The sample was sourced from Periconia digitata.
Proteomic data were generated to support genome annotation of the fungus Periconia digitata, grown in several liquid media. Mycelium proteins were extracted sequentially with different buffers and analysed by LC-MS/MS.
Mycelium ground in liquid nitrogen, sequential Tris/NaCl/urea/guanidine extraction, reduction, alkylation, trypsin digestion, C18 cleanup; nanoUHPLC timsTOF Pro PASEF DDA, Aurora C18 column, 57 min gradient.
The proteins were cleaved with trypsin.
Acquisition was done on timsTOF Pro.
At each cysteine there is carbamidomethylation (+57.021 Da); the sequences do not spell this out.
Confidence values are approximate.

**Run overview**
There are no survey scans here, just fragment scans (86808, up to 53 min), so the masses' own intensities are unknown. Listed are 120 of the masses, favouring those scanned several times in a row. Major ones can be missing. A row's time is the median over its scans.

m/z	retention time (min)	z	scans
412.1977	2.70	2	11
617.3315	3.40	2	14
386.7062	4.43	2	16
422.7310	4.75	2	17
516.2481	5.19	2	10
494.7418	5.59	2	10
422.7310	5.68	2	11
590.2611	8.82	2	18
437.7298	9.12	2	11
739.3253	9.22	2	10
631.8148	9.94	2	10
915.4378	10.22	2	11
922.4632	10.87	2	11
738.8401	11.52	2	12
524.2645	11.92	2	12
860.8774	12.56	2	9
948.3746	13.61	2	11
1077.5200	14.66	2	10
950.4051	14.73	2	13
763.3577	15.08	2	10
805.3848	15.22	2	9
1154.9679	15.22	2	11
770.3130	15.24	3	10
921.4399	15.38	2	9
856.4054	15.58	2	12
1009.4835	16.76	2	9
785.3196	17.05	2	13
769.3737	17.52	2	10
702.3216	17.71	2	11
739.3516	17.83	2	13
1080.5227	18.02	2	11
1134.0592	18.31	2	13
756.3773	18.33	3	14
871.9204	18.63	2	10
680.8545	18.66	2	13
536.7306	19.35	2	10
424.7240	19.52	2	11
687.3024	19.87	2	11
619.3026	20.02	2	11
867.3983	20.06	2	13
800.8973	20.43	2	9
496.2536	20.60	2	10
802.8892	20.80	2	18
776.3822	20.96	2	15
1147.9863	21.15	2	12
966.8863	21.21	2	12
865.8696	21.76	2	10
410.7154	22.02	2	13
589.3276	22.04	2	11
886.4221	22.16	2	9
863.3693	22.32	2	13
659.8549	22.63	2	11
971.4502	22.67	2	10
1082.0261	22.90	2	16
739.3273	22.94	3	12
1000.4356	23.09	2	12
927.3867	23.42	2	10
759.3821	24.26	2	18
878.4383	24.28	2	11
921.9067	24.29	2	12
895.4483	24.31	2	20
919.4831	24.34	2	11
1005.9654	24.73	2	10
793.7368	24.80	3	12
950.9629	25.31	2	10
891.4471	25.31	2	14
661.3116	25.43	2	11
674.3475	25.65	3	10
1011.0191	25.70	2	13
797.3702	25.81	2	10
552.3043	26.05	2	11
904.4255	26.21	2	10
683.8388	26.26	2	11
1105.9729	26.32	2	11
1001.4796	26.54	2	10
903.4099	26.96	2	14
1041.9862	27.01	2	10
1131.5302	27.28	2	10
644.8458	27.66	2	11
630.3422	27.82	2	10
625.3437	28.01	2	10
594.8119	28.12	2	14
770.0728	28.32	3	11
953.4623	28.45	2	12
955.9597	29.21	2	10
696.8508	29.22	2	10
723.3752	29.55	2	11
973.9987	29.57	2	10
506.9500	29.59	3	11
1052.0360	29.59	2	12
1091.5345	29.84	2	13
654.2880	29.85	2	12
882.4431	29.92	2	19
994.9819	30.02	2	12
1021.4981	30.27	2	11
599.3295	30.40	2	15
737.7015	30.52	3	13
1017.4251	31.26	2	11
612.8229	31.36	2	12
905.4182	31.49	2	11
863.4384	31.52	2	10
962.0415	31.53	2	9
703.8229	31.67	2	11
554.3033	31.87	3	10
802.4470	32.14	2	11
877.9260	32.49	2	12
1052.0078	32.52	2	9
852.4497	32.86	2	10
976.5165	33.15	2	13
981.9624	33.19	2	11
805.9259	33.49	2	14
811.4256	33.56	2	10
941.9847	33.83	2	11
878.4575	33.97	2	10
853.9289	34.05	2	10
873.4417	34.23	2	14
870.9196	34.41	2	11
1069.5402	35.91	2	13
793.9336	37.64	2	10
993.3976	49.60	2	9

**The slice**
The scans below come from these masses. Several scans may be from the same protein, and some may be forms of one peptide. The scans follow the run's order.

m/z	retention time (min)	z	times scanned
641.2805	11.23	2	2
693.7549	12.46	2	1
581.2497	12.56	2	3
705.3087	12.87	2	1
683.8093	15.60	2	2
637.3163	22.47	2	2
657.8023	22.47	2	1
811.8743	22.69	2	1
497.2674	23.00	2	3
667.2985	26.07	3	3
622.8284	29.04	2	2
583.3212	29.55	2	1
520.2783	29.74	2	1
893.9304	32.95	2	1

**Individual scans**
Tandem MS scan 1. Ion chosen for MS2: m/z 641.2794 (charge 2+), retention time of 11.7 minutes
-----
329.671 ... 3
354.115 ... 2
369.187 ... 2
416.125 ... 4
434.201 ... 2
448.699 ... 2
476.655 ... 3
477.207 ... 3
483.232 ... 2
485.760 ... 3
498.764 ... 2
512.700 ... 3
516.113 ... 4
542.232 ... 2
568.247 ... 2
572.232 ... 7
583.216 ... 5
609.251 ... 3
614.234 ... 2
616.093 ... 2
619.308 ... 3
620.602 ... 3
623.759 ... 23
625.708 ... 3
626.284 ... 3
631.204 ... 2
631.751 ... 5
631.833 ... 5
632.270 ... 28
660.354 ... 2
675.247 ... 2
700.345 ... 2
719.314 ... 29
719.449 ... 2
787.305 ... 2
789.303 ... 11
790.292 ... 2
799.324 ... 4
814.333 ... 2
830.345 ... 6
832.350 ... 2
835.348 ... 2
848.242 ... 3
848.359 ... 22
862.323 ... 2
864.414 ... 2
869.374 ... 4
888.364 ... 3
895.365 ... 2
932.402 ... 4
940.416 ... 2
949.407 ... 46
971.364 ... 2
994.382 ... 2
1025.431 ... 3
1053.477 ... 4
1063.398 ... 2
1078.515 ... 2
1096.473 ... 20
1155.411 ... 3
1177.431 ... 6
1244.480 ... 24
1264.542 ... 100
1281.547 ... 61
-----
Call: QGFTEEDAAGEK, probable
Source protein: Nuclear localization protein (PDIGIT_LOCUS834, A0A9W4U3R1)
Assignments: 719.314 y7, 848.359 y8 +E, 949.407 y9 +T, 1096.473 y10 +F, 434.201 b4, 830.345 y8-18, 568.247 y11-18(2+), 789.303 b7-18, 790.292 b7-17, 632.270 precursor-18(2+), 1281.547 precursor

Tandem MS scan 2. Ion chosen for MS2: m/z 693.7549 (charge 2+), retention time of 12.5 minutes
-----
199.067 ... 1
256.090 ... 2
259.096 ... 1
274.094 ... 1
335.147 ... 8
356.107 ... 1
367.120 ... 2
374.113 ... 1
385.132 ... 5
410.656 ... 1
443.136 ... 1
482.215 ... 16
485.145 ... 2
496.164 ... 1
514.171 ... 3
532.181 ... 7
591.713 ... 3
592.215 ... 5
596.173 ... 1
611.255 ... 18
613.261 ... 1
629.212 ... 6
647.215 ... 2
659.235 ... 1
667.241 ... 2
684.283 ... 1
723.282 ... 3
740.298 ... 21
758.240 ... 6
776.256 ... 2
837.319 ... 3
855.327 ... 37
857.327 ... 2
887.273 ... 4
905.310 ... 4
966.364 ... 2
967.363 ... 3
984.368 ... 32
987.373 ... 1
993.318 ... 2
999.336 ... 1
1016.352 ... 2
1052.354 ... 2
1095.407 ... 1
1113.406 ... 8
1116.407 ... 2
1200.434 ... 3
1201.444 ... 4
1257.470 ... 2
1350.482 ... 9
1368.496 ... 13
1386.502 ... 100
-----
Call: EGSEEDEEFCR, confident
Source protein: Choline monooxygenase, chloroplastic (PDIGIT_LOCUS13895, A0A9W4UQZ4)
Assignments: 335.147 y2 +CR, 482.215 y3 +F, 611.255 y4 +E, 740.298 y5 +E, 855.327 y6 +D, 984.368 y7 +E, 1113.406 y8 +E, 1200.434 y9 +S, 1257.470 y10 +G, 532.181 b5, 647.215 b6 +D, 776.256 b7 +E, 905.310 b8 +E, 1052.354 b9 +F, 723.282 y5-17, 837.319 y6-18, 966.364 y7-18, 1095.407 y8-18, 591.713 y9-18(2+), 592.215 y9-17(2+), 256.090 b3-18, 385.132 b4-18, 514.171 b5-18, 629.212 b6-18, 758.240 b7-18, 887.273 b8-18, 1386.502 precursor

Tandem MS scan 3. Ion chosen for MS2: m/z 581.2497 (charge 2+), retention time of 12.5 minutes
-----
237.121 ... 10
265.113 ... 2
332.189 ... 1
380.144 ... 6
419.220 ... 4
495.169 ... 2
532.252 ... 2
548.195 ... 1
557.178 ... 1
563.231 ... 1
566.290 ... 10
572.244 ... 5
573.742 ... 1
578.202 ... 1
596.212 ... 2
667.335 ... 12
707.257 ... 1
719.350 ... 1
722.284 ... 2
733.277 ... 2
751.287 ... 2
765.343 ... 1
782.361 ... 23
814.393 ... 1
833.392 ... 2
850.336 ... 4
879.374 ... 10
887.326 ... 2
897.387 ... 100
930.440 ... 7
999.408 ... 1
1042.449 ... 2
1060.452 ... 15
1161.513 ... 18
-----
Call: TYDDTFSGQK, confident
Source protein: Large ribosomal subunit protein eL24-related N-terminal domain-containing protein (PDIGIT_LOCUS1455, A0A9W4U4V2)
Assignments: 332.189 y3 +GQK, 419.220 y4 +S, 566.290 y5 +F, 667.335 y6 +T, 782.361 y7 +D, 897.387 y8 +D, 1060.452 y9 +Y, 265.113 b2 +TY, 380.144 b3 +D, 495.169 b4 +D, 596.212 b5 +T, 887.326 b8 +FSG, 765.343 y7-17, 879.374 y8-18, 1042.449 y9-18, 578.202 b5-18, 237.121 a2, 572.244 precursor-18(2+)

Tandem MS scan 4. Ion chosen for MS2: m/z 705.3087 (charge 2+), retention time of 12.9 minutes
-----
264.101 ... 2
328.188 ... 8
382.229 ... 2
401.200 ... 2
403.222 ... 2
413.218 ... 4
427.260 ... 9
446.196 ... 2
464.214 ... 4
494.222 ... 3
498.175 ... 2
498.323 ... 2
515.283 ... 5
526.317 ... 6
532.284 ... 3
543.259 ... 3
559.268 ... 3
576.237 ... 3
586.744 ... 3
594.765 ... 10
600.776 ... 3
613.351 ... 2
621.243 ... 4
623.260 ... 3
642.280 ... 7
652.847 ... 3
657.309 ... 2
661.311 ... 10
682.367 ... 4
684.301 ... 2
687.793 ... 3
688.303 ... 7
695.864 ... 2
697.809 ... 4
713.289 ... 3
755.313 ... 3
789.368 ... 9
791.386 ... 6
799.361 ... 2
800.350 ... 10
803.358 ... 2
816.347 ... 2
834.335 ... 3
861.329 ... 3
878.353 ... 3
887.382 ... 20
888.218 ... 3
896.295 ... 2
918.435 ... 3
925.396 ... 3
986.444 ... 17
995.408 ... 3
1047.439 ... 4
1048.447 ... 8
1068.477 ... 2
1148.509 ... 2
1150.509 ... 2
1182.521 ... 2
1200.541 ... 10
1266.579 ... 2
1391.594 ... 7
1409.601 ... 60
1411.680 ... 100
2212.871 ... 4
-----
Call: FGGTEEQEEVER, probable
Source protein: glutathione-specific gamma-glutamylcyclotransferase (PDIGIT_LOCUS2001, A0A9W4U3Y8)
Assignments: 403.222 y3 +VER, 661.311 y5 +EE, 789.368 y6 +Q, 1047.439 y8 +EE, 1148.509 y9 +T, 621.243 b6, 878.353 b8 +QE, 594.765 y10-17(2+), 623.260 y11-17(2+), 861.329 b8-17, 1409.601 precursor

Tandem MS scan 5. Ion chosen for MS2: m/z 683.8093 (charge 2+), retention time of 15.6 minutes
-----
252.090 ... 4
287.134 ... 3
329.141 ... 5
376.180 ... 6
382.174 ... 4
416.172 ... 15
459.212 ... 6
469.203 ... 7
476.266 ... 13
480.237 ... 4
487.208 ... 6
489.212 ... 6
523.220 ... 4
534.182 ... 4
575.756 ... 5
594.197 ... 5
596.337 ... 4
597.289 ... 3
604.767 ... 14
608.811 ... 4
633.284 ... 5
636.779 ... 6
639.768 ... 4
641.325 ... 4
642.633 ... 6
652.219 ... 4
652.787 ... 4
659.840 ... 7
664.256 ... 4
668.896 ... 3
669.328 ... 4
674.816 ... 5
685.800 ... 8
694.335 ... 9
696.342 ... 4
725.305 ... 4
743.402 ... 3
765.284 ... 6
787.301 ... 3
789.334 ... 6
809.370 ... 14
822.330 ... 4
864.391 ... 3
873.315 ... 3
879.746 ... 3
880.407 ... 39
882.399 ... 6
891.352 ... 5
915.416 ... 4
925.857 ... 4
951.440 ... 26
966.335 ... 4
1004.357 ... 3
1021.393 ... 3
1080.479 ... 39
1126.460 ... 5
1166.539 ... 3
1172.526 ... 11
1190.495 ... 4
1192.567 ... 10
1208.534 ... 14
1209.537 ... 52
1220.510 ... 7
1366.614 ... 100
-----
Call: SAQEAADSMESIK, confident
Source protein: Fibronectin type-III domain-containing protein (PDIGIT_LOCUS13020, A0A9W4UPC0)
Assignments: 476.266 y4, 694.335 y6 +SM, 809.370 y7 +D, 880.407 y8 +A, 951.440 y9 +A, 1080.479 y10 +E, 1208.534 y11 +Q, 604.767 y11(2+), 287.134 b3 +SAQ, 416.172 b4 +E, 487.208 b5 +A, 891.352 b9, 1220.510 b12 +ESI, 469.203 b5-18, 674.816 precursor-18(2+), 329.141 int. AQE

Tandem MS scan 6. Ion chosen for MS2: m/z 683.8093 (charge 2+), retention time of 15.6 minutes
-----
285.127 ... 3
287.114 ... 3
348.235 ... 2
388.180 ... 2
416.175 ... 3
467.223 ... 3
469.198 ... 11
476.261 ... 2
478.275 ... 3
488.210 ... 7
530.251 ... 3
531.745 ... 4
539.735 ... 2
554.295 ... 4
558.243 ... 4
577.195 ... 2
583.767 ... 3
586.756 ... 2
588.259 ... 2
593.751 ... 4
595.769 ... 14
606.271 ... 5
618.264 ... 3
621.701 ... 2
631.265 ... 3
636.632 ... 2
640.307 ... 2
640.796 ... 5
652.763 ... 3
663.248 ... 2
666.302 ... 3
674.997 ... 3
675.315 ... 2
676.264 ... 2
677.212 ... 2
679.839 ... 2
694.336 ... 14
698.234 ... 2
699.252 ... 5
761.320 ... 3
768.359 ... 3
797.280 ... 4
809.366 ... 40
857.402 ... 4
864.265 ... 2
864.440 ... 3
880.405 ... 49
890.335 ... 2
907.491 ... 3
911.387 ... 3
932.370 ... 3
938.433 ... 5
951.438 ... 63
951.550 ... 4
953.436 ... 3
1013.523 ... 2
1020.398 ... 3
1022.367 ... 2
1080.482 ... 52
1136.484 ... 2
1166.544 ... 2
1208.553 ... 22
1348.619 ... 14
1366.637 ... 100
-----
Same precursor as scan 5 and at about the same time. The peaks in common include scan 5's b4, y4, y6, y7, y8, y9, y10 and y11.
Call: SAQEAADSMESIK, confident
Source protein: Fibronectin type-III domain-containing protein (PDIGIT_LOCUS13020, A0A9W4UPC0)
Assignments: 476.261 y4, 694.336 y6 +SM, 809.366 y7 +D, 880.405 y8 +A, 951.438 y9 +A, 1080.482 y10 +E, 1208.553 y11 +Q, 640.307 y12(2+) +A, 416.175 b4, 558.243 b6 +AA, 1020.398 b10, 467.223 y9-18(2+), 531.745 y10-18(2+), 595.769 y11-18(2+), 469.198 b5-18, 388.180 a4, 530.251 a6

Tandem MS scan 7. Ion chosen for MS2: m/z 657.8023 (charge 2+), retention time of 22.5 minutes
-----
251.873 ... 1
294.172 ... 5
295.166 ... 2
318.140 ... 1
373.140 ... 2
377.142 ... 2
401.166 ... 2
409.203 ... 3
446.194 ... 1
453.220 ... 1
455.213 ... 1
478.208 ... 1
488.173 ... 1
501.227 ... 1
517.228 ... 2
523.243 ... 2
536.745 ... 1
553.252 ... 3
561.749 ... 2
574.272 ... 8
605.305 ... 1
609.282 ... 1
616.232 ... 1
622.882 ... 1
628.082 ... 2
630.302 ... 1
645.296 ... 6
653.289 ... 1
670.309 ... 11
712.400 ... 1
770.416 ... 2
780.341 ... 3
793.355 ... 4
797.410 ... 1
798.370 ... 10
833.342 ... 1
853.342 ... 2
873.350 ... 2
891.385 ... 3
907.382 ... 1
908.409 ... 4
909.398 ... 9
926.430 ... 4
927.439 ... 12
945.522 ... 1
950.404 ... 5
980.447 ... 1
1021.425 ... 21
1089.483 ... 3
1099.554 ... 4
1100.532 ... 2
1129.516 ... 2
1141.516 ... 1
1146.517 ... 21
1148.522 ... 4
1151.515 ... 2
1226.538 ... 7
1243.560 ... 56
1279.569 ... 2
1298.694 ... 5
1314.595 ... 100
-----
Call: APGYQQFNDFK, confident
Source protein: Choline monooxygenase, chloroplastic (PDIGIT_LOCUS13895, A0A9W4UQZ4)
Assignments: 294.172 y2 +FK, 409.203 y3 +D, 523.243 y4 +N, 670.309 y5 +F, 798.370 y6 +Q, 926.430 y7 +Q, 1089.483 y8 +Y, 1146.517 y9 +G, 1243.560 y10 +P, 517.228 b5, 645.296 b6 +Q, 1021.425 b9 +FND, 653.289 y5-17, 908.409 y7-18, 909.398 y7-17, 455.213 y7-17(2+), 536.745 y8-17(2+), 1226.538 y10-17, 1314.595 precursor, 318.140 int. PGY, 377.142 int. FND

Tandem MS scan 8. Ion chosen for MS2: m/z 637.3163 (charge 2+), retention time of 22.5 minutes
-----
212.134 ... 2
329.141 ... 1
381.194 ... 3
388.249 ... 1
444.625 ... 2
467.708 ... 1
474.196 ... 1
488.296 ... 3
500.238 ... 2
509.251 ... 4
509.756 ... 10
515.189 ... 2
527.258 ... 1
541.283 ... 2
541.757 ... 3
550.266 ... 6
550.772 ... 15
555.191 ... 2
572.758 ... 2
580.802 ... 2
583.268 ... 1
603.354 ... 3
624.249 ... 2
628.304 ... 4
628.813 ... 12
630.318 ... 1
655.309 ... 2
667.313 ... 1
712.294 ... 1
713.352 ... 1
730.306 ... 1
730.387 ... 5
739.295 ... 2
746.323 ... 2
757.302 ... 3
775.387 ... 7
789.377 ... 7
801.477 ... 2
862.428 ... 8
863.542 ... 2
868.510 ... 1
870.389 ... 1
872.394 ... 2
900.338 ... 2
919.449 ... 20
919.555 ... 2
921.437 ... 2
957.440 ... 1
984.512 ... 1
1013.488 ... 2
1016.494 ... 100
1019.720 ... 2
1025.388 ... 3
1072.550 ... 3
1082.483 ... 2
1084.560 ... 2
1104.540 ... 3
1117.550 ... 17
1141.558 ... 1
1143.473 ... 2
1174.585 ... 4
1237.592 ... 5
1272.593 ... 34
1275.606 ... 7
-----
Call: VGTPGMEDVQIK, confident
Source protein: Seipin (PDIGIT_LOCUS13528, A0A9W4UTB9)
Assignments: 388.249 y3 +QIK, 862.428 y7, 919.449 y8 +G, 1016.494 y9 +P, 1117.550 y10 +T, 1174.585 y11 +G, 500.238 y9-17(2+), 550.266 y10-18(2+), 550.772 y10-17(2+), 628.813 precursor-17(2+)

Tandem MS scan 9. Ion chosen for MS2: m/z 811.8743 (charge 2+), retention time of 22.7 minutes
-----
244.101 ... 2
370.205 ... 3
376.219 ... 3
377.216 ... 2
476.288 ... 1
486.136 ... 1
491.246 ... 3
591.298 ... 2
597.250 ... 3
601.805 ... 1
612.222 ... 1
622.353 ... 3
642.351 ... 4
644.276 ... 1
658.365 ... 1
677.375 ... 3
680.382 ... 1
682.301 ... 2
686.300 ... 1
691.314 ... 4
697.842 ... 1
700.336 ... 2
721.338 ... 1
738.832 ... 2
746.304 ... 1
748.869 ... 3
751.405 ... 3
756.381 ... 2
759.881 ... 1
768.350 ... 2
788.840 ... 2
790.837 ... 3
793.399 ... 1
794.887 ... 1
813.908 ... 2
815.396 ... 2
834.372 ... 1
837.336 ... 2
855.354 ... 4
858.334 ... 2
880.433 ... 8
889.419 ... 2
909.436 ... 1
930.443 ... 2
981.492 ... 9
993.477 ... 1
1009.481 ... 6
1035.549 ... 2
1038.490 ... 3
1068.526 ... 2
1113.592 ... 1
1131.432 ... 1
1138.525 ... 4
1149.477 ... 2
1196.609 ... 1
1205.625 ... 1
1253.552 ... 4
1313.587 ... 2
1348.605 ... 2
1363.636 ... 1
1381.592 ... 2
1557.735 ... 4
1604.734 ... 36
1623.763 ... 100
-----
Call: QIQDEEEEFVTQK, confident
Source protein: Fibronectin type-III domain-containing protein (PDIGIT_LOCUS13020, A0A9W4UPC0)
Assignments: 376.219 y3 +TQK, 622.353 y5 +FV, 751.405 y6 +E, 880.433 y7 +E, 1009.481 y8 +E, 1138.525 y9 +E, 1253.552 y10 +D, 1381.592 y11 +Q, 691.314 y11(2+), 370.205 b3 +QIQ, 1348.605 b11, 682.301 y11-18(2+), 738.832 y12-18(2+), 597.250 b5-17, 1131.432 b9-17

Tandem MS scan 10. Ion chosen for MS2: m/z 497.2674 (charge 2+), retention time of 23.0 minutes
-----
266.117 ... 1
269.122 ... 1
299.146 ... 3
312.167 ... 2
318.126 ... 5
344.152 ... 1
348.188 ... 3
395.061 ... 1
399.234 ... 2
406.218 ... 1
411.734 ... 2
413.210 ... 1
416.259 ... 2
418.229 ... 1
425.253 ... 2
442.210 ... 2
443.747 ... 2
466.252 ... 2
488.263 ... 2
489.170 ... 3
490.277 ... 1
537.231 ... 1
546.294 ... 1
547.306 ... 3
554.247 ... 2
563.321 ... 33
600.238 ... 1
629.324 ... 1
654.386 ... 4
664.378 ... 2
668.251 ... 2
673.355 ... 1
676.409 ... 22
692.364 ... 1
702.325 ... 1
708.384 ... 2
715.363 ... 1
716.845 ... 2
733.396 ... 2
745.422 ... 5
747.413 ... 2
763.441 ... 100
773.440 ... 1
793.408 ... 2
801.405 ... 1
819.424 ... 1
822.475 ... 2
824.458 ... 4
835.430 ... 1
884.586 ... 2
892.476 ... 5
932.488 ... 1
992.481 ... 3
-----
Call: TESLFLQR, confident
Source protein: Large ribosomal subunit protein eL24-related N-terminal domain-containing protein (PDIGIT_LOCUS1455, A0A9W4U4V2)
Assignments: 416.259 y3 +LQR, 563.321 y4 +F, 676.409 y5 +L, 763.441 y6 +S, 892.476 y7 +E, 318.126 b3 +TES, 819.424 b7, 399.234 y3-17, 546.294 y4-17, 745.422 y6-18, 413.210 b4-18, 673.355 b6-18, 801.405 b7-18, 488.263 precursor-18(2+), 348.188 int. SLF

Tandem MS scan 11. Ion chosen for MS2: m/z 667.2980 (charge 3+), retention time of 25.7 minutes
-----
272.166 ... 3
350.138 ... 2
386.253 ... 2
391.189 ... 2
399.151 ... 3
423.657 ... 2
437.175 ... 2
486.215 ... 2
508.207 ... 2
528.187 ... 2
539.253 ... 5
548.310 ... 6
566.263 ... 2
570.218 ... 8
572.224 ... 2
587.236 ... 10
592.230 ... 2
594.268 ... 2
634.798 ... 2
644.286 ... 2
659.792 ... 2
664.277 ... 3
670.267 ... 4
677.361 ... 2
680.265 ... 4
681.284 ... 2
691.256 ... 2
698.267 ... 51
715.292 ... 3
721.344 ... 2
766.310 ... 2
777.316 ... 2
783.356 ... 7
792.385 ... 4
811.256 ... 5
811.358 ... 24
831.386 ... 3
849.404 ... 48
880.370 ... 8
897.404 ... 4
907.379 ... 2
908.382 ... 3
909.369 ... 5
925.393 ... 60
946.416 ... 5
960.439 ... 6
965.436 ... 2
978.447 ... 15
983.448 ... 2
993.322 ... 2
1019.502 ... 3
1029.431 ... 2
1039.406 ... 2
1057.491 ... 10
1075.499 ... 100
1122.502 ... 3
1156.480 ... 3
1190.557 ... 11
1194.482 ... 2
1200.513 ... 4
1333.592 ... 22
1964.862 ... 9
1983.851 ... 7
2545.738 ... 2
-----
Call: DHTTDQLNPEGDEYLPR, confident
Source protein: Nuclear localization protein (PDIGIT_LOCUS834, A0A9W4U3R1)
Assignments: 272.166 y2 +PR, 548.310 y4 +YL, 677.361 y5 +E, 792.385 y6 +D, 849.404 y7 +G, 978.447 y8 +E, 1075.499 y9 +P, 570.218 b5, 698.267 b6 +Q, 811.358 b7 +L, 925.393 b8 +N, 831.386 y7-18, 960.439 y8-18, 1057.491 y9-18, 437.175 b4-18, 680.265 b6-18, 907.379 b8-18, 908.382 b8-17, 783.356 a7, 897.404 a8, 399.151 int. PEGD, 528.187 int. PEGDE, 691.256 int. PEGDEY

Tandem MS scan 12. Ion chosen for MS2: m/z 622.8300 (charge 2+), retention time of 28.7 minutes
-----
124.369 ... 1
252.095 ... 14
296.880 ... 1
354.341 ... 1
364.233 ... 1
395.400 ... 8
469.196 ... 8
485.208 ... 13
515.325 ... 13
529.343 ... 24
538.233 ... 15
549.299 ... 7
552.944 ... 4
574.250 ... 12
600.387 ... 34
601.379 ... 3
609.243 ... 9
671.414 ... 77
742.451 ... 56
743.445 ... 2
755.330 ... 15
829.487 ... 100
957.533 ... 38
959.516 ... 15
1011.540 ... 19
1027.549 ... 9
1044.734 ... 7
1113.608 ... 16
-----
Call: [Acetyl]-ASSQSAAAGLLAR, confident
Source protein: Ubiquitin-conjugating enzyme E2 2 (PDIGIT_LOCUS3354, A0A9W4U6R1)
Assignments: 529.343 y5, 600.387 y6 +A, 671.414 y7 +A, 742.451 y8 +A, 829.487 y9 +S, 957.533 y10 +Q, 574.250 b6, 1027.549 y11-17, 1113.608 y12-18, 485.208 b5-18, 755.330 b9-18

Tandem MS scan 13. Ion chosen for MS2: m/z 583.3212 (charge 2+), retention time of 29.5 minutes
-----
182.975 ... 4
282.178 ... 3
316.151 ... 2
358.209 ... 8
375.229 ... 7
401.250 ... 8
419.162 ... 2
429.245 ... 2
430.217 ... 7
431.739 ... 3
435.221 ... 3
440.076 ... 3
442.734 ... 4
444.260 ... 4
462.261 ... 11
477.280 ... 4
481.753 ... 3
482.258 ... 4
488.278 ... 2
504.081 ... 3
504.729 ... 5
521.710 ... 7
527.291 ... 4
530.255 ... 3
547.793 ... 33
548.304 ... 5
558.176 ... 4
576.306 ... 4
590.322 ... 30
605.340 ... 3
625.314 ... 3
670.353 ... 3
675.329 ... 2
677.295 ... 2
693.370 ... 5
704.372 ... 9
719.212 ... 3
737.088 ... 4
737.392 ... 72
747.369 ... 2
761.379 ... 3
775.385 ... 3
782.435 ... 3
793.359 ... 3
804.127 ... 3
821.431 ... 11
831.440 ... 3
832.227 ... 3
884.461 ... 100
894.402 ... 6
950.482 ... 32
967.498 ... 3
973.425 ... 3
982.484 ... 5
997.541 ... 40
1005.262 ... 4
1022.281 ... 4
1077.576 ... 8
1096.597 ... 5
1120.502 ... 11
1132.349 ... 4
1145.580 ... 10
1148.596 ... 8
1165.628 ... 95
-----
Call: APLFFQSTVR, confident
Source protein: Choline monooxygenase, chloroplastic (PDIGIT_LOCUS13895, A0A9W4UQZ4)
Assignments: 375.229 y3 +TVR, 462.261 y4 +S, 590.322 y5 +Q, 737.392 y6 +F, 884.461 y7 +F, 442.734 y7(2+), 997.541 y8 +L, 547.793 y9(2+) +P, 282.178 b3 +APL, 429.245 b4 +F, 576.306 b5 +F, 704.372 b6 +Q, 358.209 y3-17, 444.260 y4-18, 1077.576 y9-17, 401.250 a4, 1165.628 precursor

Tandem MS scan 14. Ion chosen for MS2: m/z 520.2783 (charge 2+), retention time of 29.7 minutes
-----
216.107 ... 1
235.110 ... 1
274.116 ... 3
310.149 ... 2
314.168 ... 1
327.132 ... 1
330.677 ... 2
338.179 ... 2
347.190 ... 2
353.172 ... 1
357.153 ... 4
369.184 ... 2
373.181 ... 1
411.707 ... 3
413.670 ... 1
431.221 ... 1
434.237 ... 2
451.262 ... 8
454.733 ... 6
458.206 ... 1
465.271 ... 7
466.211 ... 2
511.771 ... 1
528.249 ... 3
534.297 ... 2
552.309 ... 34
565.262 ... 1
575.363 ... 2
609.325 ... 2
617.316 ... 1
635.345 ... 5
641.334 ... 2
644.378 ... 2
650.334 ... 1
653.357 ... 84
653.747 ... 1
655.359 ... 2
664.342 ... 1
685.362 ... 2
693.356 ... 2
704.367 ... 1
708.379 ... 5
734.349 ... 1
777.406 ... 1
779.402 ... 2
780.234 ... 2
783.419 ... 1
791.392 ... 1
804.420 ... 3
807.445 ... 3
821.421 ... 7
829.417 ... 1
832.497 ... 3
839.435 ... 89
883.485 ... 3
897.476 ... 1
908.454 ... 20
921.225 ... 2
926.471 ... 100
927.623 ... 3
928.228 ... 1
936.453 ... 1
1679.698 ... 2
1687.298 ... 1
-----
Call: ISWTTLYR, confident
Source protein: Large ribosomal subunit protein eL24-related N-terminal domain-containing protein (PDIGIT_LOCUS1455, A0A9W4U4V2)
Assignments: 338.179 y2 +YR, 451.262 y3 +L, 552.309 y4 +T, 653.357 y5 +T, 839.435 y6 +W, 926.471 y7 +S, 434.237 y3-17, 534.297 y4-18, 635.345 y5-18, 821.421 y6-18, 411.707 y6-17(2+), 908.454 y7-18, 454.733 y7-18(2+), 274.116 int. SW

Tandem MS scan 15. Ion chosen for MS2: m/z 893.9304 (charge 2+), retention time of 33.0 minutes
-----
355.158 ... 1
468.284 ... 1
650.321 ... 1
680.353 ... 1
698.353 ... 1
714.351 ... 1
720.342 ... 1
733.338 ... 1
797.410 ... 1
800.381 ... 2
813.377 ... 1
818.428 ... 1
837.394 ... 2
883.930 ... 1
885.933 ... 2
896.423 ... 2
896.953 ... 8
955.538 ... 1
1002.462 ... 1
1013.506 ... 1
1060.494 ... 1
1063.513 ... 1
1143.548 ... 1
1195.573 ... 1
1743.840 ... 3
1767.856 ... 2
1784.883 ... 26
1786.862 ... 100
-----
Call: LPVSATESAMSYEVFR, probable
Source protein: Choline monooxygenase, chloroplastic (PDIGIT_LOCUS13895, A0A9W4UQZ4)
Assignments: 800.381 y6, 1002.462 y8 +AM, 837.394 y15(2+), 468.284 b5, 680.353 b7-18, 1786.862 precursor

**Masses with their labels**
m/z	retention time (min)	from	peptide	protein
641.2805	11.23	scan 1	QGFTEEDAAGEK	Nuclear localization protein (A0A9W4U3R1)
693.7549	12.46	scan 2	EGSEEDEEFCR	Choline monooxygenase, chloroplastic (A0A9W4UQZ4)
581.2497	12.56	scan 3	TYDDTFSGQK	Large ribosomal subunit protein eL24-related N-terminal domain-containing protein (A0A9W4U4V2)
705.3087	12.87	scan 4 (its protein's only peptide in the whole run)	FGGTEEQEEVER	glutathione-specific gamma-glutamylcyclotransferase (A0A9W4U3Y8) (rests on one peptide)
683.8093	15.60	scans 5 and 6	SAQEAADSMESIK	Fibronectin type-III domain-containing protein (A0A9W4UPC0)
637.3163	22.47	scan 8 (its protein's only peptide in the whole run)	VGTPGMEDVQIK	Seipin (A0A9W4UTB9) (rests on one peptide)
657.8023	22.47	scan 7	APGYQQFNDFK	Choline monooxygenase, chloroplastic (A0A9W4UQZ4)
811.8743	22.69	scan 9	QIQDEEEEFVTQK	Fibronectin type-III domain-containing protein (A0A9W4UPC0)
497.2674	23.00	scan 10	TESLFLQR	Large ribosomal subunit protein eL24-related N-terminal domain-containing protein (A0A9W4U4V2)
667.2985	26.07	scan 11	DHTTDQLNPEGDEYLPR	Nuclear localization protein (A0A9W4U3R1)
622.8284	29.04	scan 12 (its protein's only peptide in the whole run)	[Acetyl]-ASSQSAAAGLLAR	Ubiquitin-conjugating enzyme E2 2 (A0A9W4U6R1) (rests on one peptide)
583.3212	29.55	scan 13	APLFFQSTVR	Choline monooxygenase, chloroplastic (A0A9W4UQZ4)
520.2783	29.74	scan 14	ISWTTLYR	Large ribosomal subunit protein eL24-related N-terminal domain-containing protein (A0A9W4U4V2)
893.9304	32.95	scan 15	LPVSATESAMSYEVFR	Choline monooxygenase, chloroplastic (A0A9W4UQZ4)

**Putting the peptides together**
- Scans 1 and 11: 2 peptides of Nuclear localization protein (PDIGIT_LOCUS834, A0A9W4U3R1). These scans cover residues 150-166 and 291-302 of its 685 residues.
- Scans 2, 7, 13 and 15: 4 peptides of Choline monooxygenase, chloroplastic (PDIGIT_LOCUS13895, A0A9W4UQZ4). These scans cover residues 130-140, 287-302, 353-362 and 391-401 of its 414 residues.
- Scans 3, 10 and 14: 3 peptides of Large ribosomal subunit protein eL24-related N-terminal domain-containing protein (PDIGIT_LOCUS1455, A0A9W4U4V2). These scans cover residues 3-12, 36-43 and 49-56 of its 161 residues.
- Scans 5, 6 and 9: 2 peptides of Fibronectin type-III domain-containing protein (PDIGIT_LOCUS13020, A0A9W4UPC0). These scans cover residues 298-310 and 329-341 of its 1207 residues.